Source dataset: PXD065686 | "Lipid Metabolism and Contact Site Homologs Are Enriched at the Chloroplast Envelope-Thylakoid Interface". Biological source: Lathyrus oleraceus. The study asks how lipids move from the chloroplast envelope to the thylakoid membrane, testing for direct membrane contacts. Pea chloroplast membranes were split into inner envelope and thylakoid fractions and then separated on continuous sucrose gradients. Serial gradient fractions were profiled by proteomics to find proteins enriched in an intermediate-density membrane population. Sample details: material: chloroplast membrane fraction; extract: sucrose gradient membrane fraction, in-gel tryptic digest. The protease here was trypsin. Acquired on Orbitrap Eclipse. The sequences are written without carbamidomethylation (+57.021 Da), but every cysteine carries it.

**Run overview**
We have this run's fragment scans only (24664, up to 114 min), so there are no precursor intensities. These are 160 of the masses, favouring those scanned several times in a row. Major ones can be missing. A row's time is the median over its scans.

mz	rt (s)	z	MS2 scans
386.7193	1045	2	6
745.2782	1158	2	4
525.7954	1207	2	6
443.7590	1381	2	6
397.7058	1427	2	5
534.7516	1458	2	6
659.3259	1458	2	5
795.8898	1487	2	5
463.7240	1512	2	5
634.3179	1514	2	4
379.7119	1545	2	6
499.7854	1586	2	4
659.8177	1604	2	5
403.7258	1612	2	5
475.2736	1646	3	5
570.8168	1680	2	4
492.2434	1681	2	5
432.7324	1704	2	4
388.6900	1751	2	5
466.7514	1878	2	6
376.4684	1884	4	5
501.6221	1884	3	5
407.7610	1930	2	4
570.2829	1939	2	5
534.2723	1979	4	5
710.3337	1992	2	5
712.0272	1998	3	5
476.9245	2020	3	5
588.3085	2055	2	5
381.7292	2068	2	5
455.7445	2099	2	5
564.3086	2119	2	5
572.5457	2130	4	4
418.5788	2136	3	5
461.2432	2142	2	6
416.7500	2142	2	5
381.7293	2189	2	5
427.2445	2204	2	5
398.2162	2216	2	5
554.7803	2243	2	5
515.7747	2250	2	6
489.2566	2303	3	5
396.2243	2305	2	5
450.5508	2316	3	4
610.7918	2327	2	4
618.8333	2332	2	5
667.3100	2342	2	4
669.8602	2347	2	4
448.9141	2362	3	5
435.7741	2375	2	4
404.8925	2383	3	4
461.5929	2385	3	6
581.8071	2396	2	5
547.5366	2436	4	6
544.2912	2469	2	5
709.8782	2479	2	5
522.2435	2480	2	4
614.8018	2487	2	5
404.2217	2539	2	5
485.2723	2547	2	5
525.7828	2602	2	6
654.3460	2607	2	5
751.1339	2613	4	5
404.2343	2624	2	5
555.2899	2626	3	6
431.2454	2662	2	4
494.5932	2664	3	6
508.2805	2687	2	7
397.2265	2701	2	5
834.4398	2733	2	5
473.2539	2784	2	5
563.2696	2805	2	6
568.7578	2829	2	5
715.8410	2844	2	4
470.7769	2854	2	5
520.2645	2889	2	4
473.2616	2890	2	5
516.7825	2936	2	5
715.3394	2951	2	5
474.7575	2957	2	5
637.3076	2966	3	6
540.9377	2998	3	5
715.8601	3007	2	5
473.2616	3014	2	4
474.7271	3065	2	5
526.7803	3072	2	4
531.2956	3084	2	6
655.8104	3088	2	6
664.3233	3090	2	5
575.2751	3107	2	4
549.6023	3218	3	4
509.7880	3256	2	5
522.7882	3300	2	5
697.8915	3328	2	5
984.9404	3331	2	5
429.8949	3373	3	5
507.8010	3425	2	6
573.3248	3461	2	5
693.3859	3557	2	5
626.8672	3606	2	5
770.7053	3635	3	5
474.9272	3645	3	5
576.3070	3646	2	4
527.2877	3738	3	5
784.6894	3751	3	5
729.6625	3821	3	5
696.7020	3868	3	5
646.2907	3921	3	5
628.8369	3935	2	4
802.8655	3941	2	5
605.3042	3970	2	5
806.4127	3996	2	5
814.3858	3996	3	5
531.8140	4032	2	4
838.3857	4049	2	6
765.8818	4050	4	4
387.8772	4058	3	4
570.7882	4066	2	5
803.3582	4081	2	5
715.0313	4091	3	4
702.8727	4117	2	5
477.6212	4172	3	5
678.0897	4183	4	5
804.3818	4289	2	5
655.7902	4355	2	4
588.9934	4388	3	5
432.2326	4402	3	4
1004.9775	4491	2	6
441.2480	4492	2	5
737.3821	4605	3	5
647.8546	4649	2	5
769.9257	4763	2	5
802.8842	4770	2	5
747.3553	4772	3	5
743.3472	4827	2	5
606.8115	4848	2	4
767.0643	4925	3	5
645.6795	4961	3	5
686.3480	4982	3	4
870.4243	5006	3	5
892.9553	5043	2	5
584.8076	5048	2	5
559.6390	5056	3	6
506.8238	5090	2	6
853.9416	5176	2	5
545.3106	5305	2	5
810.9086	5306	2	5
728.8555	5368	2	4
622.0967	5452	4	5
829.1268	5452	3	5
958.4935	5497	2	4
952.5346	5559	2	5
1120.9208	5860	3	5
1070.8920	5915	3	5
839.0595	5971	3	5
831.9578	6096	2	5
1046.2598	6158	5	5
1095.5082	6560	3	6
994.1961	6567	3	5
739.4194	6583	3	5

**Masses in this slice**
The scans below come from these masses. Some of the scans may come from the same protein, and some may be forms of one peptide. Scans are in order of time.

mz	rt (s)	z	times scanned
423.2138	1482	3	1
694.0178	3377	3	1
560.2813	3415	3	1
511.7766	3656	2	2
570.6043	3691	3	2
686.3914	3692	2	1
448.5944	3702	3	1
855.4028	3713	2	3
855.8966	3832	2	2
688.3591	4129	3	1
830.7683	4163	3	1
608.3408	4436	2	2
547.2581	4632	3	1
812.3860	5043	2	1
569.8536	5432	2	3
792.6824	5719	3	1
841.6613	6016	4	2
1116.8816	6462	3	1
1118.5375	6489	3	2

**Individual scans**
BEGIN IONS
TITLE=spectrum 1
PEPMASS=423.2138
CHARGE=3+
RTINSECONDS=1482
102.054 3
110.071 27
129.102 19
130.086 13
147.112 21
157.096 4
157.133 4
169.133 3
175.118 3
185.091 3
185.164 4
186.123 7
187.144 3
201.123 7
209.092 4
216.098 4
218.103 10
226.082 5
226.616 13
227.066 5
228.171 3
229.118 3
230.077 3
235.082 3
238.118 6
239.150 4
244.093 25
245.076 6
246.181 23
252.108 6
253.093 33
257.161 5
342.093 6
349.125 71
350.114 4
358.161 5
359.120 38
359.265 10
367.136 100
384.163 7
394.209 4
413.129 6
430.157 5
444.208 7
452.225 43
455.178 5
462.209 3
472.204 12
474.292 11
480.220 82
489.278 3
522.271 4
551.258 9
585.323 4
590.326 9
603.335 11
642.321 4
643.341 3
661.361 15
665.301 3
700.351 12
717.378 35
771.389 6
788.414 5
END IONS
Candidate peptides:
- HDNIANEDIVK [99%]
Fragment annotation: {"102.054": "imm. E", "110.071": "imm. H", "129.102": "y1-18", "130.086": "y1-17", "147.112": "y1", "201.123": "internal-DI-28", "216.098": "internal-NE-28", "226.082": "internal-NE-18", "227.066": "internal-ED-18", "228.171": "y2-18", "229.118": "internal-DI", "230.077": "internal-DN", "235.082": "b2-18", "244.093": "internal-NE", "245.076": "internal-ED", "246.181": "y2", "253.093": "b2", "349.125": "b3-18", "358.161": "internal-EDI", "359.120": "internal-NED", "359.265": "y3", "367.136": "b3", "430.157": "internal-ANED", "452.225": "a4", "462.209": "b4-18", "472.204": "internal-NEDI", "474.292": "y4", "480.220": "b4", "551.258": "b5", "585.323": "y5-18", "603.335": "y5", "665.301": "b6", "700.351": "y6-17", "717.378": "y6", "771.389": "y7-17", "788.414": "y7"}

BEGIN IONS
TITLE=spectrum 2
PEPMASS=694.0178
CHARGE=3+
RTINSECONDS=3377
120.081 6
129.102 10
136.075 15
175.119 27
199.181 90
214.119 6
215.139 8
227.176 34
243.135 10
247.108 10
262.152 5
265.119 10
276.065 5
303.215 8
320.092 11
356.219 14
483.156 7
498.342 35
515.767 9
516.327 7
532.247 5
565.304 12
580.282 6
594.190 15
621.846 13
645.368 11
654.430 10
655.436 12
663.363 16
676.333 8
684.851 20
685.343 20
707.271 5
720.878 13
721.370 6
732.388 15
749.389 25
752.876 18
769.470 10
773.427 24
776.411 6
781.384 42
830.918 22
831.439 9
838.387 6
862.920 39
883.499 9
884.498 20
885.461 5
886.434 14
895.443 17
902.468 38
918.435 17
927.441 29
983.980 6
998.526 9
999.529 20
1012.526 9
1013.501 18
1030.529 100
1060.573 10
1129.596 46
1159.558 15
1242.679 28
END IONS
Candidate peptides:
- LLEYGN[+0.9840]M[+15.9949]LVQEQENVKR [99%]
Fragment annotation: {"136.075": "imm. Y", "175.119": "y1", "199.181": "a2", "214.119": "internal-NV", "215.139": "internal-LE-28", "227.176": "b2", "243.135": "internal-LE", "303.215": "y2", "320.092": "internal-GN[+0.9840]M[+15.9949]", "356.219": "b3", "483.156": "internal-YGN[+0.9840]M[+15.9949]", "515.767": "y8(2+)", "516.327": "y4", "565.304": "y9(2+)", "621.846": "y10(2+)", "645.368": "y5", "720.878": "y12-64(2+)", "749.389": "y13-64(2+)", "752.876": "y12(2+)", "773.427": "y6", "781.384": "y13(2+)", "830.918": "y14-64(2+)", "862.920": "y14(2+)", "895.443": "y15-64(2+)", "902.468": "y7", "918.435": "y15-18(2+)", "927.441": "y15(2+)", "983.980": "y16(2+)", "1012.526": "y8-18", "1013.501": "y8-17", "1030.529": "y8", "1129.596": "y9", "1242.679": "y10"}

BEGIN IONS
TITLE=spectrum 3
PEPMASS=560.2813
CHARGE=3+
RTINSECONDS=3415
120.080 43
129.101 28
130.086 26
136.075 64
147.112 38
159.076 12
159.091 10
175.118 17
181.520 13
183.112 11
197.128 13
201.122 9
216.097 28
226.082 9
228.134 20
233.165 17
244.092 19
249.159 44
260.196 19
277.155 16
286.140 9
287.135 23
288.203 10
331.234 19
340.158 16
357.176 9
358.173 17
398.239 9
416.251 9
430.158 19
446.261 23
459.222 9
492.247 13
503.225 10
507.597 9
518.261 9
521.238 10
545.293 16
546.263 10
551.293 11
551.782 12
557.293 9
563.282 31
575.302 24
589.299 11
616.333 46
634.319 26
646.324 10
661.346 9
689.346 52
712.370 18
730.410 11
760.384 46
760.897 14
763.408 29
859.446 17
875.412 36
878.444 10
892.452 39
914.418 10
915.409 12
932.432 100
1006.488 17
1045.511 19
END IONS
Candidate peptides:
- YLSQAALGDANEDAIK [99%]
Fragment annotation: {"129.101": "y1-18", "130.086": "y1-17", "136.075": "imm. Y", "147.112": "y1", "183.112": "internal-LS-18", "201.122": "internal-LS", "216.097": "internal-SQ", "226.082": "internal-NE-18", "244.092": "internal-NE", "249.159": "a2", "260.196": "y2", "277.155": "b2", "286.140": "internal-LGD", "287.135": "internal-SQA", "331.234": "y3", "357.176": "internal-ALGD", "358.173": "internal-SQAA", "430.158": "internal-DANE", "446.261": "y4", "492.247": "b4", "557.293": "y5-18", "563.282": "b5", "575.302": "y5", "634.319": "b6", "689.346": "y6", "760.384": "y7", "875.412": "y8", "914.418": "y9-18", "915.409": "y9-17", "932.432": "y9", "1045.511": "y10"}

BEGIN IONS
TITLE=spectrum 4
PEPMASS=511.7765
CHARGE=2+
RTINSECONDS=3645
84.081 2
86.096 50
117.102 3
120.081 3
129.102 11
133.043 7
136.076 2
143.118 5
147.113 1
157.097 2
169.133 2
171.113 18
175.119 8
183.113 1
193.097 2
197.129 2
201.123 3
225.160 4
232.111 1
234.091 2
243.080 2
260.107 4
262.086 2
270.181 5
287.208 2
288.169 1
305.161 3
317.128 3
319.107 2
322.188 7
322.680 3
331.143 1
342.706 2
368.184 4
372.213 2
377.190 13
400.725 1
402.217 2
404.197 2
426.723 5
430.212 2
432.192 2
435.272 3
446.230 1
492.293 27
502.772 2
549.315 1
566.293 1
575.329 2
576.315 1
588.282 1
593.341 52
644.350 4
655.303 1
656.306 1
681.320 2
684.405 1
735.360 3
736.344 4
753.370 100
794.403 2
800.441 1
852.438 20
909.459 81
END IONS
Candidate peptides:
- IGVCTGIFR [99%]
Fragment annotation: {"86.096": "imm. L/I", "120.081": "imm. F", "129.102": "internal-GV-28", "133.043": "imm. C(cam)", "143.118": "a2", "157.097": "internal-GV", "171.113": "b2", "175.119": "y1", "232.111": "internal-VC-28", "234.091": "internal-CT-28", "260.107": "internal-VC", "262.086": "internal-CT", "270.181": "b3", "288.169": "y5-18(2+)", "305.161": "y2-17", "317.128": "internal-GVC", "319.107": "internal-CTG", "322.188": "y2", "368.184": "y6-18(2+)", "377.190": "y6(2+)", "402.217": "a4", "426.723": "y7(2+)", "430.212": "b4", "432.192": "internal-CTGI", "435.272": "y3", "446.230": "y8-18(2+)", "492.293": "y4", "502.772": "parent-18(2+)", "575.329": "y5-18", "576.315": "y5-17", "588.282": "b6", "593.341": "y5", "735.360": "y6-18", "736.344": "y6-17", "753.370": "y6", "852.438": "y7", "909.459": "y8"}

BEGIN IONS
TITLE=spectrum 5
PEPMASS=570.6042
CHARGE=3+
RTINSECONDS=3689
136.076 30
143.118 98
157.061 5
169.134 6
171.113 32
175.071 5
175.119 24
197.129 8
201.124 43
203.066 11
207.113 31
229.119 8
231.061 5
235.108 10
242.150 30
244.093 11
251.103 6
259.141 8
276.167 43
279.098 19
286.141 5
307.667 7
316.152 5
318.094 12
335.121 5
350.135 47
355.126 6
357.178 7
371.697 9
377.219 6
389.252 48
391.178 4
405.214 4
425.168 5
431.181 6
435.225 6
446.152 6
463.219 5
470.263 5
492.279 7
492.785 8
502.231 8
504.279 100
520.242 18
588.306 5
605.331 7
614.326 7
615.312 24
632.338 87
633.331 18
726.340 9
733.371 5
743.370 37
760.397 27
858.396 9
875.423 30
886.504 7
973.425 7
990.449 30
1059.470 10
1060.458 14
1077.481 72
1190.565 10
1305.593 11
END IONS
Candidate peptides:
- GLAYDISDDQQDITR [99%]
Fragment annotation: {"136.076": "imm. Y", "143.118": "a2", "171.113": "b2", "175.071": "internal-SD-28", "175.119": "y1", "201.124": "internal-IS", "203.066": "internal-SD", "207.113": "internal-AY-28", "229.119": "internal-DI", "231.061": "internal-DD", "235.108": "internal-AY", "242.150": "b3", "244.093": "internal-DQ", "251.103": "internal-YD-28", "259.141": "y2-17", "276.167": "y2", "279.098": "internal-YD", "307.667": "y5-18(2+)", "316.152": "internal-DIS", "318.094": "internal-SDD", "350.135": "internal-AYD", "357.178": "internal-QDI", "371.697": "y6-18(2+)", "377.219": "a4", "389.252": "y3", "405.214": "b4", "431.181": "internal-DISD", "446.152": "internal-SDDQ", "463.219": "internal-LAYD", "502.231": "b5-18", "504.279": "y4", "520.242": "b5", "605.331": "a6", "614.326": "y5-18", "615.312": "b6-18", "632.338": "y5", "633.331": "b6", "743.370": "y6-17", "760.397": "y6", "858.396": "y7-17", "875.423": "y7", "973.425": "y8-17", "990.449": "y8", "1059.470": "y9-18", "1060.458": "b10-18", "1077.481": "y9", "1190.565": "y10", "1305.593": "y11"}

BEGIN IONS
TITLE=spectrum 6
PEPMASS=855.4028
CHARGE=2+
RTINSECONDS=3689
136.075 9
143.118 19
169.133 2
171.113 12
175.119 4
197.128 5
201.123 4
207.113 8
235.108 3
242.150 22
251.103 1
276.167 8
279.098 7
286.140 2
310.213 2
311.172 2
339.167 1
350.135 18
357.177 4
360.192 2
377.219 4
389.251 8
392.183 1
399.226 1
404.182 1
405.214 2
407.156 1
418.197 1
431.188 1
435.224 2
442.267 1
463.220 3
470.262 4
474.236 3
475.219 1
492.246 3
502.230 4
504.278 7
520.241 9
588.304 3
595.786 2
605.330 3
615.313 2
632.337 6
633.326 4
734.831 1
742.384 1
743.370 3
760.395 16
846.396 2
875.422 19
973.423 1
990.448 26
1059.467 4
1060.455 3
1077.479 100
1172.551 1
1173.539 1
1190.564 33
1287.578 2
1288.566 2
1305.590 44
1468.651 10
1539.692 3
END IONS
The same neutral mass as scan 5, in a different charge state and at about the same time. The peaks in common include scan 5's y4, y5, y6, y7, y8, y9, y10 and y11.
Candidate peptides:
- GLAYDISDDQQDITR [99%]
Fragment annotation: {"136.075": "imm. Y", "143.118": "a2", "171.113": "b2", "175.119": "y1", "201.123": "internal-IS", "207.113": "internal-AY-28", "235.108": "internal-AY", "242.150": "b3", "251.103": "internal-YD-28", "276.167": "y2", "279.098": "internal-YD", "350.135": "internal-AYD", "357.177": "internal-QDI", "377.219": "a4", "389.251": "y3", "392.183": "internal-YDI", "405.214": "b4", "463.220": "internal-LAYD", "492.246": "a5", "502.230": "b5-18", "504.278": "y4", "520.241": "b5", "595.786": "y10(2+)", "605.330": "a6", "615.313": "b6-18", "632.337": "y5", "633.326": "b6", "734.831": "y12(2+)", "742.384": "y6-18", "743.370": "y6-17", "760.395": "y6", "846.396": "parent-18(2+)", "875.422": "y7", "973.423": "y8-17", "990.448": "y8", "1059.467": "y9-18", "1060.455": "b10-18", "1077.479": "y9", "1172.551": "y10-18", "1173.539": "y10-17", "1190.564": "y10", "1287.578": "y11-18", "1288.566": "y11-17", "1305.590": "y11", "1468.651": "y12", "1539.692": "y13"}

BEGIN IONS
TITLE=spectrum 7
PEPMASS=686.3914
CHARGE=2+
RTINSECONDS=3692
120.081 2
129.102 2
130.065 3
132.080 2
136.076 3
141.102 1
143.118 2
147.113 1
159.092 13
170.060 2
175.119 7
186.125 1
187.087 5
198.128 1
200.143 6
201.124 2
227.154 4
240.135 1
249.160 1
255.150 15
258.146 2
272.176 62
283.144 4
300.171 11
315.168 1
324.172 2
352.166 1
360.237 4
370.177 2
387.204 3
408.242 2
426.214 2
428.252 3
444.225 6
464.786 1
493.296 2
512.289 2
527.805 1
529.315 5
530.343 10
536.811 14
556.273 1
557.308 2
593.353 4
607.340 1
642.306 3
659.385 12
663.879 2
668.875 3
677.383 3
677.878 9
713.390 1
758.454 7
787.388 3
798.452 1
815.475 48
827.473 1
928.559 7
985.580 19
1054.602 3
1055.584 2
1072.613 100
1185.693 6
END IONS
Candidate peptides:
- WISGIGVEGIGKR [99%]
Fragment annotation: {"159.092": "imm. W", "175.119": "y1", "186.125": "internal-GK", "201.124": "internal-IS", "240.135": "internal-ISG-18", "258.146": "internal-ISG", "272.176": "a2", "300.171": "b2", "315.168": "internal-SGIG", "360.237": "y3", "387.204": "b3", "408.242": "y8(2+)", "426.214": "b4-18", "444.225": "b4", "464.786": "y9(2+)", "493.296": "y10(2+)", "527.805": "y11-18(2+)", "529.315": "a5", "530.343": "y5", "536.811": "y11(2+)", "557.308": "b5", "593.353": "y12(2+)", "659.385": "y6", "677.383": "parent-18(2+)", "677.878": "parent-17(2+)", "758.454": "y7", "798.452": "y8-17", "815.475": "y8", "928.559": "y9", "985.580": "y10", "1054.602": "y11-18", "1055.584": "y11-17", "1072.613": "y11", "1185.693": "y12"}

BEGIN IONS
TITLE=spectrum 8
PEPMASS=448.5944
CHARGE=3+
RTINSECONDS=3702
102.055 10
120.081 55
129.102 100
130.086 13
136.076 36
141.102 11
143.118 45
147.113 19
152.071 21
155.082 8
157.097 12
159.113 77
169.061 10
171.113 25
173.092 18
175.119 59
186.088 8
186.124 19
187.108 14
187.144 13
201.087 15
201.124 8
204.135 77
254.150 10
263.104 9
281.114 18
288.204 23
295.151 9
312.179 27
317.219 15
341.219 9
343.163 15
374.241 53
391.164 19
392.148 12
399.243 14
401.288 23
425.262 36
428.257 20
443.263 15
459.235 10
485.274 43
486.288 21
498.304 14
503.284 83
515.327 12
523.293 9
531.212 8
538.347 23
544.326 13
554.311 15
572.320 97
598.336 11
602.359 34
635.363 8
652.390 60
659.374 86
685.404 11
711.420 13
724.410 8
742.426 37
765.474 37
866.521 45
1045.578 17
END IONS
Candidate peptides:
- KWISGIGVEGIGK [99%]
Fragment annotation: {"102.055": "imm. E", "129.102": "y1-18", "130.086": "y1-17", "147.113": "y1", "159.113": "y3(2+)", "186.124": "y2-18", "187.108": "y2-17", "204.135": "y2", "317.219": "y3", "343.163": "internal-GVEG", "374.241": "y4", "485.274": "y5-18", "503.284": "y5", "544.326": "a5", "554.311": "b5-18", "572.320": "b5", "659.374": "y7", "685.404": "b6", "724.410": "b7-18", "742.426": "b7"}

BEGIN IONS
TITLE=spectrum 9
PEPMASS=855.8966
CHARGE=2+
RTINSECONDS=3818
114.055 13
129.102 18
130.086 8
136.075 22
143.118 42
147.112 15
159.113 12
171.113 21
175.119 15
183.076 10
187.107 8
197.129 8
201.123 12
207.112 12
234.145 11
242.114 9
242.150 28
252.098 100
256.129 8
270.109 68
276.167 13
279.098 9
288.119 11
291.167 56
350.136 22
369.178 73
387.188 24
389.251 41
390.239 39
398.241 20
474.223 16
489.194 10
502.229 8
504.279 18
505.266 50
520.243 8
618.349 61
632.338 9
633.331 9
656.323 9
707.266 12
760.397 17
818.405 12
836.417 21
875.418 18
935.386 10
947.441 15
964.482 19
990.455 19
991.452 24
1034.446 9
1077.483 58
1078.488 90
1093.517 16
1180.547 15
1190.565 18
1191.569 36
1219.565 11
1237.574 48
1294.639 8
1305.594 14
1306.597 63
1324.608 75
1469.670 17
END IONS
Candidate peptides:
- GLAYDISDDQQDITR with an M+1 precursor [80%]
Fragment annotation: {"136.075": "imm. Y", "143.118": "a2", "171.113": "b2", "175.119": "y1", "242.150": "b3", "276.167": "y2", "350.136": "internal-AYD", "389.251": "y3", "502.229": "b5-18", "504.279": "y4", "520.243": "b5", "632.338": "y5", "633.331": "b6", "760.397": "y6", "875.418": "y7", "990.455": "y8", "991.452": "y8 isotope", "1077.483": "y9", "1078.488": "y9 isotope", "1190.565": "y10", "1191.569": "y10 isotope", "1305.594": "y11", "1306.597": "y11 isotope"}

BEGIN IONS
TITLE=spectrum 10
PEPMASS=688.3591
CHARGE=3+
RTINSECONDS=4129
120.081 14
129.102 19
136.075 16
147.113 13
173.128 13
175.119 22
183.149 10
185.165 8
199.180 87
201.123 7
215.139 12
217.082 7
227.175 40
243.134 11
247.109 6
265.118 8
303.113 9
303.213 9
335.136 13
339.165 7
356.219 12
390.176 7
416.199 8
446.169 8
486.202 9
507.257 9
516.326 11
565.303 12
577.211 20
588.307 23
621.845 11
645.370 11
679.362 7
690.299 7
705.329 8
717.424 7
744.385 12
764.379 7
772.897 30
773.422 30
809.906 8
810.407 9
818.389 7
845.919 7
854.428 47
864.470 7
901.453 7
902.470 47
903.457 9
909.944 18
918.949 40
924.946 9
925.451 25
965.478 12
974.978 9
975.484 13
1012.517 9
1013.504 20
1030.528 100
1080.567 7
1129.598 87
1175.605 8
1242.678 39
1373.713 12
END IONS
Against scan 2, this peptide measures about 16.98 Da lighter. Shared peaks include that scan's y5, y6, y7, y8, y9, y9(2+), y10 and y10(2+). Shifted by that mass, divided by the ion's charge: scan 2's y12(2+) to 744.385, y13(2+) to 772.897, y14(2+) to 854.428, y15(2+) to 918.949, y16(2+) to 975.484.
Candidate peptides:
- LLEYGNMLVQEQENVKR [99%]
Fragment annotation: {"136.075": "imm. Y", "175.119": "y1", "199.180": "a2", "215.139": "internal-LE-28", "227.175": "b2", "243.134": "internal-LE", "303.113": "internal-GNM", "303.213": "y2", "335.136": "internal-YGN", "356.219": "b3", "416.199": "internal-GNML", "507.257": "y8-17(2+)", "516.326": "y4", "565.303": "y9(2+)", "621.845": "y10(2+)", "645.370": "y5", "744.385": "y12(2+)", "764.379": "y13-17(2+)", "772.897": "y13(2+)", "773.422": "y6", "845.919": "y14-17(2+)", "854.428": "y14(2+)", "902.470": "y7", "909.944": "y15-18(2+)", "918.949": "y15(2+)", "975.484": "y16(2+)", "1012.517": "y8-18", "1013.504": "y8-17", "1030.528": "y8", "1129.598": "y9", "1242.678": "y10", "1373.713": "y11"}

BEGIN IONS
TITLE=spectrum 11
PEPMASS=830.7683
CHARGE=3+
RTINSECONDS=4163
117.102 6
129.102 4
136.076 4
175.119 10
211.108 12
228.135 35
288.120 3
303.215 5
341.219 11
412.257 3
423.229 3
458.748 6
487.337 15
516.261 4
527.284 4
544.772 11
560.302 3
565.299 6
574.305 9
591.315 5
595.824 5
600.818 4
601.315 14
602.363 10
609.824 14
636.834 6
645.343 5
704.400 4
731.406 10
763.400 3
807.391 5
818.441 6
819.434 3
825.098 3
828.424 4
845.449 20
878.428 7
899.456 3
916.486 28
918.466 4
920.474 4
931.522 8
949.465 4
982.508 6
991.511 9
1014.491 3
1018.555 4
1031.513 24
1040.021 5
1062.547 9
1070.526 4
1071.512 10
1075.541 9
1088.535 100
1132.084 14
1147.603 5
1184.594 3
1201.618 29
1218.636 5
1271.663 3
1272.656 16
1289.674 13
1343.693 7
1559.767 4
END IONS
Candidate peptides:
- VQLADKYLSEAALGDANEDAIKR [99%]
Fragment annotation: {"136.076": "imm. Y", "175.119": "y1", "211.108": "b2-17", "228.135": "b2", "288.120": "internal-SEA", "303.215": "y2", "341.219": "b3", "412.257": "b4", "423.229": "y7(2+)", "458.748": "y8(2+)", "487.337": "y4", "516.261": "y9(2+)", "527.284": "b5", "544.772": "y10(2+)", "565.299": "b10-18(2+)", "574.305": "b10(2+)", "600.818": "b11-18(2+)", "601.315": "y11(2+)", "602.363": "y5", "609.824": "b11(2+)", "636.834": "y12(2+)", "645.343": "b12(2+)", "731.406": "y6", "818.441": "b7", "825.098": "parent-17(3+)", "828.424": "y7-17", "845.449": "y7", "899.456": "y8-17", "916.486": "y8", "918.466": "y17(2+)", "931.522": "b8", "982.508": "y18(2+)", "1014.491": "y9-17", "1018.555": "b9", "1031.513": "y9", "1040.021": "y19(2+)", "1070.526": "y10-18", "1071.512": "y10-17", "1075.541": "y20(2+)", "1088.535": "y10", "1132.084": "y21(2+)", "1147.603": "b10", "1184.594": "y11-17", "1201.618": "y11", "1218.636": "b11", "1271.663": "b12-18", "1272.656": "y12", "1289.674": "b12", "1343.693": "y13", "1559.767": "y15"}

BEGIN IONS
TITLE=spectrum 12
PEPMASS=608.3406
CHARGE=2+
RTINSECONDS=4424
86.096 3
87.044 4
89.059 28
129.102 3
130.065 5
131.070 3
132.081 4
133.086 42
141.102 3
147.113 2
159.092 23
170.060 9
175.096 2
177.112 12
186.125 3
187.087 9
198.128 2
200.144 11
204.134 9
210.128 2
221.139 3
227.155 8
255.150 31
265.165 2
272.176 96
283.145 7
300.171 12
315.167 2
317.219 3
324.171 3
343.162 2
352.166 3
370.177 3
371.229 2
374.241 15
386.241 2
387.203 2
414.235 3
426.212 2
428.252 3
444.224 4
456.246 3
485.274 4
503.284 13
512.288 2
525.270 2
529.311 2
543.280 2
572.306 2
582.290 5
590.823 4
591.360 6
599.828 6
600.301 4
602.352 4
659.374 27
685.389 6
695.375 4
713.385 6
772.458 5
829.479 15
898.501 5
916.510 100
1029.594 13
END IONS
Compared with scan 8, this peptide measures about 128.09 Da lighter. The peaks in common include scan 8's y1, y2, y3, y4, y5 and y7. Shifted by that mass: scan 8's b5 to 444.224 (b4 here).
Candidate peptides:
- WISGIGVEGIGK [99%]
Fragment annotation: {"86.096": "imm. L/I", "129.102": "y1-18", "147.113": "y1", "159.092": "imm. W", "186.125": "y2-18", "204.134": "y2", "272.176": "a2", "300.171": "b2", "315.167": "internal-SGIG", "317.219": "y3", "343.162": "internal-GVEG", "371.229": "internal-ISGI", "374.241": "y4", "387.203": "b3", "426.212": "b4-18", "444.224": "b4", "485.274": "y5-18", "503.284": "y5", "599.828": "parent-17(2+)", "602.352": "y6", "659.374": "y7", "772.458": "y8", "829.479": "y9", "898.501": "y10-18", "916.510": "y10", "1029.594": "y11"}

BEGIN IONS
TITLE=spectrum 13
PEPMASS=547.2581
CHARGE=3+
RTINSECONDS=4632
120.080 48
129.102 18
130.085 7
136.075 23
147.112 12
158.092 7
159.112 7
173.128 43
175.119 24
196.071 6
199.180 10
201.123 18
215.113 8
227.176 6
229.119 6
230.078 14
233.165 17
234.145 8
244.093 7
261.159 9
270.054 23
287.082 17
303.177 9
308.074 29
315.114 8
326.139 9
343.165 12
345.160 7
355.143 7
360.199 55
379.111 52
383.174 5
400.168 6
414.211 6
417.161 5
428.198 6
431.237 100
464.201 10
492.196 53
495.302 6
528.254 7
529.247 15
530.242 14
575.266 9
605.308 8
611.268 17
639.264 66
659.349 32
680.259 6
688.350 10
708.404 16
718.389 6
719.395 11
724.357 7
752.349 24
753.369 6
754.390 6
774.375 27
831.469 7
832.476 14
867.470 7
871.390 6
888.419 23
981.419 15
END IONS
Candidate peptides:
- M[+15.9949]CALFINDLDAGAGR [99%]
Fragment annotation: {"120.080": "imm. F", "158.092": "y1-17", "175.119": "y1", "201.123": "internal-DL-28", "215.113": "y2-17", "229.119": "internal-DL", "230.078": "internal-ND", "233.165": "internal-LF-28", "244.093": "internal-DAG", "261.159": "internal-LF", "303.177": "y3", "308.074": "b2", "315.114": "b3-64", "345.160": "internal-CAL", "360.199": "y4", "379.111": "b3", "414.211": "y5-17", "428.198": "b4-64", "431.237": "y5", "464.201": "a4", "492.196": "b4", "528.254": "y6-18", "575.266": "b5-64", "611.268": "a5", "639.264": "b5", "659.349": "y7", "688.350": "b6-64", "724.357": "a6", "752.349": "b6", "774.375": "y8", "871.390": "y9-17", "888.419": "y9", "981.419": "b8"}

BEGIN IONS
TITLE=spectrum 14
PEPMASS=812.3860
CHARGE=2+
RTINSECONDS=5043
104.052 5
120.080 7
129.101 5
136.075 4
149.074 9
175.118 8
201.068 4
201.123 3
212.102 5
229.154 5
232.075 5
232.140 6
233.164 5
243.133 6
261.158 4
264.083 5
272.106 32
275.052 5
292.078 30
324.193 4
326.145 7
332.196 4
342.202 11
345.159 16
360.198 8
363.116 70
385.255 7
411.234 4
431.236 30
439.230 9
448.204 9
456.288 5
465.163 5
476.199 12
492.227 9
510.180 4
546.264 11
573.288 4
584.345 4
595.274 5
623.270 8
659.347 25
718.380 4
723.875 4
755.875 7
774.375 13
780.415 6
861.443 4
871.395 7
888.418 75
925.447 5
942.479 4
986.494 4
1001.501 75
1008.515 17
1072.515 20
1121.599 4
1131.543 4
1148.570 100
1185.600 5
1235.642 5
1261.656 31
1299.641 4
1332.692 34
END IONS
Compared with scan 13, this peptide measures about 16.00 Da lighter. Shared peaks include that scan's y1, y4, y5, y7, y8 and y9. Moved by the same mass: that scan's b2 to 292.078, b3 to 363.116, b4 to 476.199, b5 to 623.270.
Candidate peptides:
- MCALFINDLDAGAGR [99%]
Fragment annotation: {"104.052": "imm. M", "120.080": "imm. F", "175.118": "y1", "232.075": "internal-CA", "232.140": "y2", "233.164": "internal-LF-28", "261.158": "internal-LF", "264.083": "a2", "292.078": "b2", "332.196": "internal-ALF", "345.159": "internal-CAL", "360.198": "y4", "363.116": "b3", "431.236": "y5", "448.204": "a4", "476.199": "b4", "492.227": "internal-CALF", "546.264": "y6", "595.274": "a5", "623.270": "b5", "659.347": "y7", "774.375": "y8", "871.395": "y9-17", "888.418": "y9", "1001.501": "y10", "1131.543": "y11-17", "1148.570": "y11", "1261.656": "y12", "1332.692": "y13"}

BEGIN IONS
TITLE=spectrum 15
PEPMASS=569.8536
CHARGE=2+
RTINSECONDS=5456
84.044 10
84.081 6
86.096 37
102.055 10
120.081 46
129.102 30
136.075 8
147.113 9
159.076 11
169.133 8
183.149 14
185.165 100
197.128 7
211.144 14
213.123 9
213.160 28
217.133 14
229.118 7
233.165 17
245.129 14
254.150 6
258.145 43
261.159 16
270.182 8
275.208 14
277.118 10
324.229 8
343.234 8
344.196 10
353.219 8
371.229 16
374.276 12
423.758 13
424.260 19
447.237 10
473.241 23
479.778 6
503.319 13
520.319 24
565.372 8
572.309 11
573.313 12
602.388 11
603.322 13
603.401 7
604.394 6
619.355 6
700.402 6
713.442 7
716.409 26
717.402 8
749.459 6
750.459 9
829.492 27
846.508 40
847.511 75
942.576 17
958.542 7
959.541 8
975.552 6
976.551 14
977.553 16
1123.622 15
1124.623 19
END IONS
Candidate peptides:
- VPLILGVWGGK [99%]
Fragment annotation: {"84.081": "imm. K-17", "86.096": "imm. L/I", "129.102": "y1-18", "147.113": "y1", "169.133": "a2", "197.128": "b2", "261.159": "y3", "447.237": "y4", "520.319": "y10(2+)", "603.322": "y6", "716.409": "y7", "829.492": "y8", "942.576": "y9"}
Probable second peptide in the scan: VLTGVLFEPFVEVKK [z=3] - b2 213.160, y2 275.208, b4 371.229, y3 374.276, y4 503.319, y5 602.388, y6 749.459, y7 846.508, y8 975.552

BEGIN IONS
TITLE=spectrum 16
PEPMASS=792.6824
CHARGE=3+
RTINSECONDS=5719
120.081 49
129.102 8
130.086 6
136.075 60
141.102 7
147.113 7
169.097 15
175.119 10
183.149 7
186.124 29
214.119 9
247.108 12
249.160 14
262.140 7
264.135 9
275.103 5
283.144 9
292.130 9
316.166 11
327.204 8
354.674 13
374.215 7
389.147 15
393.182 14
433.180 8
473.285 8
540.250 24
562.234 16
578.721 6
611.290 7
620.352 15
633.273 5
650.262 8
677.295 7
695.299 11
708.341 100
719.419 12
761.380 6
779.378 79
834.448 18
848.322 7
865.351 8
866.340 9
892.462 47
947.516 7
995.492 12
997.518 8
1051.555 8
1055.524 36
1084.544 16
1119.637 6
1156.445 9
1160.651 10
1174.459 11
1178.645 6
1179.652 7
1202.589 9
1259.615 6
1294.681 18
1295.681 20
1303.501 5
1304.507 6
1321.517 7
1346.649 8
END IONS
Candidate peptides:
- QYNFDNTM[+15.9949]SGFYIAPAFMDK [99%]
Fragment annotation: {"120.081": "imm. F", "129.102": "y1-18", "130.086": "y1-17", "136.075": "imm. Y", "141.102": "internal-AP-28", "147.113": "y1", "169.097": "internal-AP", "262.140": "y2", "264.135": "a2", "275.103": "b2-17", "292.130": "b2", "316.166": "internal-PAF", "354.674": "y6(2+)", "389.147": "b3-17", "393.182": "y3", "540.250": "y4", "562.234": "internal-PAFMD", "611.290": "y5", "650.262": "b5-18", "708.341": "y6", "779.378": "y7", "865.351": "b7-18", "866.340": "b7-17", "892.462": "y8", "1055.524": "y9", "1156.445": "b10-18", "1174.459": "b10", "1202.589": "y10", "1259.615": "y11", "1303.501": "b11-18", "1304.507": "b11-18 isotope", "1321.517": "b11", "1346.649": "y12"}
Probable second peptide in the scan: NVIVTLTHAASAPPDGPSGSPLSYDVFVAQR [z=4] - y1 175.119, b2 214.119, b3 327.204, y3 374.215, y4 473.285, y5 620.352, y6 719.419, y7 834.448, y8 997.518, y9 1084.544, y11 1294.681

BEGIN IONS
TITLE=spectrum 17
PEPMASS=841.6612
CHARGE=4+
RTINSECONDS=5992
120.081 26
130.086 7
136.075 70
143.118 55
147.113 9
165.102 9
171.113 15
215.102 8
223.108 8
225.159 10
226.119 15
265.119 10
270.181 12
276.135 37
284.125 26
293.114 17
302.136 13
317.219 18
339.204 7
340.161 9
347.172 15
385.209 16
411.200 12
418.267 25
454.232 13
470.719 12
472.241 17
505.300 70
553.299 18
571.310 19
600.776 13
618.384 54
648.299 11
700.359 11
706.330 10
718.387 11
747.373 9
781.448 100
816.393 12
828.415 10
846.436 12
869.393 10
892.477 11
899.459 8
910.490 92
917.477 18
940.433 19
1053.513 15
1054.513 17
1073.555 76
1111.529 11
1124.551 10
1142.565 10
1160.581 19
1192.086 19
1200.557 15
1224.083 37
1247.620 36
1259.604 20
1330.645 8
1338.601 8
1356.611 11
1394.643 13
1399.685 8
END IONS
Candidate peptides:
- GLVDSVFQAPQNAGTHYAIM[+15.9949]SSYEYLSTGLK [99%]
Fragment annotation: {"120.081": "imm. F", "130.086": "y1-17", "136.075": "imm. Y", "143.118": "a2", "147.113": "y1", "171.113": "b2", "215.102": "internal-VD", "226.119": "internal-PQ", "265.119": "internal-YE-28", "270.181": "b3", "276.135": "internal-FQ", "284.125": "internal-VDS-18", "293.114": "internal-YE", "302.136": "internal-VDS", "317.219": "y3", "340.161": "internal-PQN", "347.172": "internal-FQA", "385.209": "b4", "411.200": "internal-APQN", "418.267": "y4", "454.232": "b5-18", "472.241": "b5", "505.300": "y5", "553.299": "b6-18", "571.310": "b6", "618.384": "y6", "781.448": "y7", "816.393": "y22(3+)", "846.436": "b8", "892.477": "y8-18", "899.459": "b9-18", "910.490": "y8", "917.477": "b9", "1054.513": "y19(2+)", "1073.555": "y9", "1111.529": "y20(2+)", "1160.581": "y10", "1192.086": "y22-64(2+)", "1224.083": "y22(2+)", "1247.620": "y11", "1259.604": "y23(2+)", "1394.643": "y12"}

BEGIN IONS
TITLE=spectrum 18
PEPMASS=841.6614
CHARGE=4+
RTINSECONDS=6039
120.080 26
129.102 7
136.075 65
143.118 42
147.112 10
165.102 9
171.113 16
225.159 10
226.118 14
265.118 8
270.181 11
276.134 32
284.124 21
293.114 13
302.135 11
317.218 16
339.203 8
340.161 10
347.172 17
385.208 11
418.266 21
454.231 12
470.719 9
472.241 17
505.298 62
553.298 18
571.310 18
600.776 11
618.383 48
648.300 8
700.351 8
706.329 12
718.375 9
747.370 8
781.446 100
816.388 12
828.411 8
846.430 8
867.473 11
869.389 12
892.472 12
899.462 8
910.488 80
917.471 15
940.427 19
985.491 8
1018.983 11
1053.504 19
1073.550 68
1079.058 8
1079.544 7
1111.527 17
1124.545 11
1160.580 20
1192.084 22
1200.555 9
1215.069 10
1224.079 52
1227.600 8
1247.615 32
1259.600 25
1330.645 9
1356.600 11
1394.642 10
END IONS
Same precursor as scan 17. Recurring here: that scan's y9, y10, y11, y12, y20(2+), y22(2+), y22(3+) and y23(2+).
Candidate peptides:
- GLVDSVFQAPQNAGTHYAIM[+15.9949]SSYEYLSTGLK [99%]
Fragment annotation: {"120.080": "imm. F", "129.102": "y1-18", "136.075": "imm. Y", "143.118": "a2", "147.112": "y1", "171.113": "b2", "226.118": "internal-PQ", "265.118": "internal-YE-28", "270.181": "b3", "276.134": "internal-FQ", "284.124": "internal-VDS-18", "293.114": "internal-YE", "302.135": "internal-VDS", "317.218": "y3", "340.161": "internal-PQN", "347.172": "internal-FQA", "385.208": "b4", "418.266": "y4", "454.231": "b5-18", "472.241": "b5", "505.298": "y5", "553.298": "b6-18", "571.310": "b6", "618.383": "y6", "718.375": "b7", "781.446": "y7", "816.388": "y22(3+)", "846.430": "b8", "892.472": "y8-18", "899.462": "b9-18", "910.488": "y8", "917.471": "b9", "985.491": "b19(2+)", "1018.983": "y18(2+)", "1073.550": "y9", "1111.527": "y20(2+)", "1160.580": "y10", "1192.084": "y22-64(2+)", "1215.069": "y22-18(2+)", "1224.079": "y22(2+)", "1227.600": "y23-64(2+)", "1247.615": "y11", "1259.600": "y23(2+)", "1330.645": "y12-64", "1394.642": "y12"}

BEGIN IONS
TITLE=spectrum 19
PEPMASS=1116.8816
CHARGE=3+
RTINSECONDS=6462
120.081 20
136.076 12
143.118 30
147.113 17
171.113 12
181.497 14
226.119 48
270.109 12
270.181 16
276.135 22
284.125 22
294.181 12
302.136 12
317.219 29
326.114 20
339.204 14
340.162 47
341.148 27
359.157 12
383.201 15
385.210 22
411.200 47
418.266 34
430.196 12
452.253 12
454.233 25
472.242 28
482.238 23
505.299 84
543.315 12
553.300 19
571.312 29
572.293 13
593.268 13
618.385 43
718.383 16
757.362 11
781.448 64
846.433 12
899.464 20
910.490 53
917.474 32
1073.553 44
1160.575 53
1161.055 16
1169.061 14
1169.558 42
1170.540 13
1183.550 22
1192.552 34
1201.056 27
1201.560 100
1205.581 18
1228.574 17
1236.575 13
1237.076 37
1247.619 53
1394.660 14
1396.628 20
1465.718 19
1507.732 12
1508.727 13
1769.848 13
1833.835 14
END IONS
Candidate peptides:
- GLVDSVFQAPQNAGTHYAIMSSYEYLSTGLK with an M+1 precursor [98%]
Fragment annotation: {"120.081": "imm. F", "136.076": "imm. Y", "143.118": "a2", "147.113": "y1", "171.113": "b2", "226.119": "internal-PQ", "270.181": "b3", "276.135": "internal-FQ", "284.125": "internal-VDS-18", "302.136": "internal-VDS", "317.219": "y3", "340.162": "internal-PQN", "385.210": "b4", "411.200": "internal-APQN", "418.266": "y4", "454.233": "b5-18", "472.242": "b5", "505.299": "y5", "543.315": "a6", "553.300": "b6-18", "571.312": "b6", "618.385": "y6", "718.383": "b7", "781.448": "y7", "846.433": "b8", "899.464": "b9-18", "910.490": "y8", "917.474": "b9", "1073.553": "y9", "1160.575": "y10", "1247.619": "y11"}

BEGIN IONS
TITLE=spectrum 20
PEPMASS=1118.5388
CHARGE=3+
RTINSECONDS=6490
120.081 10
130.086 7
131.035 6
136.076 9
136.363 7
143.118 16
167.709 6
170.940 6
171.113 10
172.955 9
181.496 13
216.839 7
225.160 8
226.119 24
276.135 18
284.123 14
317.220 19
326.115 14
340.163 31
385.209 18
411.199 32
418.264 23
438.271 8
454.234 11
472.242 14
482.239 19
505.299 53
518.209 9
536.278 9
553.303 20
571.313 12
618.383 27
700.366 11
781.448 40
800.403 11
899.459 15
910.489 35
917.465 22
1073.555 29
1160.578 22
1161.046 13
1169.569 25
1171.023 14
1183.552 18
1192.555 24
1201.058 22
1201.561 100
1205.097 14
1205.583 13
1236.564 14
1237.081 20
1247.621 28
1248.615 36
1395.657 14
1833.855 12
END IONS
Candidate peptides:
- GLVDSVFQAPDNSGTHYAVM[+15.9949]SSYEYISTGLK with an M+1 precursor [85%]
Fragment annotation: {"120.081": "imm. F", "130.086": "y1-17", "136.076": "imm. Y", "143.118": "a2", "171.113": "b2", "276.135": "internal-FQ", "284.123": "internal-APD", "317.220": "y3", "385.209": "b4", "418.264": "y4", "454.234": "b5-18", "472.242": "b5", "505.299": "y5", "553.303": "b6-18", "571.313": "b6", "618.383": "y6", "700.366": "b7-18", "781.448": "y7", "899.459": "b9-18", "910.489": "y8", "917.465": "b9", "1073.555": "y9", "1160.578": "y10", "1247.621": "y11", "1248.615": "y11 isotope"}

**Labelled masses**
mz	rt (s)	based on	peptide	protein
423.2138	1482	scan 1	HDNIANEDIVK	Ribulose bisphosphate carboxylase/oxygenase activase, chloroplastic (A0A9D5AH20)
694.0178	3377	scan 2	LLEYGN[+0.9840]M[+15.9949]LVQEQENVKR	Ribulose bisphosphate carboxylase/oxygenase activase, chloroplastic (A0A9D5AH20)
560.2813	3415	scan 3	YLSQAALGDANEDAIK	a variant or close relative of Ribulose bisphosphate carboxylase/oxygenase activase, chloroplastic (A0A9D5AH20)
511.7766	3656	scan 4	IGVCTGIFR	Ribulose bisphosphate carboxylase/oxygenase activase, chloroplastic (A0A9D5AH20)
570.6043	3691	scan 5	GLAYDISDDQQDITR	Ribulose bisphosphate carboxylase/oxygenase activase, chloroplastic (A0A9D5AH20)
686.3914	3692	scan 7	WISGIGVEGIGKR	Ribulose bisphosphate carboxylase/oxygenase activase, chloroplastic (A0A9D5AH20)
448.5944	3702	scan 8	KWISGIGVEGIGK	Ribulose bisphosphate carboxylase/oxygenase activase, chloroplastic (A0A9D5AH20)
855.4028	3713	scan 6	GLAYDISDDQQDITR	Ribulose bisphosphate carboxylase/oxygenase activase, chloroplastic (A0A9D5AH20)
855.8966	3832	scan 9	GLAYDISDDQQDITR with an M+1 precursor (uncertain)	Ribulose bisphosphate carboxylase/oxygenase activase, chloroplastic (A0A9D5AH20), if the peptide is right
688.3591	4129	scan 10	LLEYGNMLVQEQENVKR	Ribulose bisphosphate carboxylase/oxygenase activase, chloroplastic (A0A9D5AH20)
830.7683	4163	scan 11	VQLADKYLSEAALGDANEDAIKR	Ribulose bisphosphate carboxylase/oxygenase activase, chloroplastic (A0A9D5AH20)
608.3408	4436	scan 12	WISGIGVEGIGK	Ribulose bisphosphate carboxylase/oxygenase activase, chloroplastic (A0A9D5AH20)
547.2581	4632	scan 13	M[+15.9949]CALFINDLDAGAGR	Ribulose bisphosphate carboxylase/oxygenase activase, chloroplastic (A0A9D5AH20)
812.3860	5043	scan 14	MCALFINDLDAGAGR	Ribulose bisphosphate carboxylase/oxygenase activase, chloroplastic (A0A9D5AH20)
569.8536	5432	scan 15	VPLILGVWGGK	Ribulose bisphosphate carboxylase/oxygenase activase, chloroplastic (A0A9D5AH20)
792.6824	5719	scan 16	QYNFDNTM[+15.9949]SGFYIAPAFMDK	Ribulose bisphosphate carboxylase/oxygenase activase, chloroplastic (A0A9D5AH20)
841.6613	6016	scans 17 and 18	GLVDSVFQAPQNAGTHYAIM[+15.9949]SSYEYLSTGLK	Ribulose bisphosphate carboxylase/oxygenase activase, chloroplastic (A0A9D5AH20)
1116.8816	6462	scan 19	GLVDSVFQAPQNAGTHYAIMSSYEYLSTGLK with an M+1 precursor	Ribulose bisphosphate carboxylase/oxygenase activase, chloroplastic (A0A9D5AH20)
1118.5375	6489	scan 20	GLVDSVFQAPDNSGTHYAVM[+15.9949]SSYEYISTGLK with an M+1 precursor	a variant or close relative of Ribulose bisphosphate carboxylase/oxygenase activase, chloroplastic (A0A9D5AH20)

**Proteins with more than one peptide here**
- Scans 1, 2, 3, 4, 5, 6, 7, 8, 10, 11, 12, 13, 14, 15, 16, 17, 18, 19 and 20: 14 peptides of Ribulose bisphosphate carboxylase/oxygenase activase, chloroplastic (KIW84_053606, A0A9D5AH20) or of its close relatives. Scan 9 may belong here too.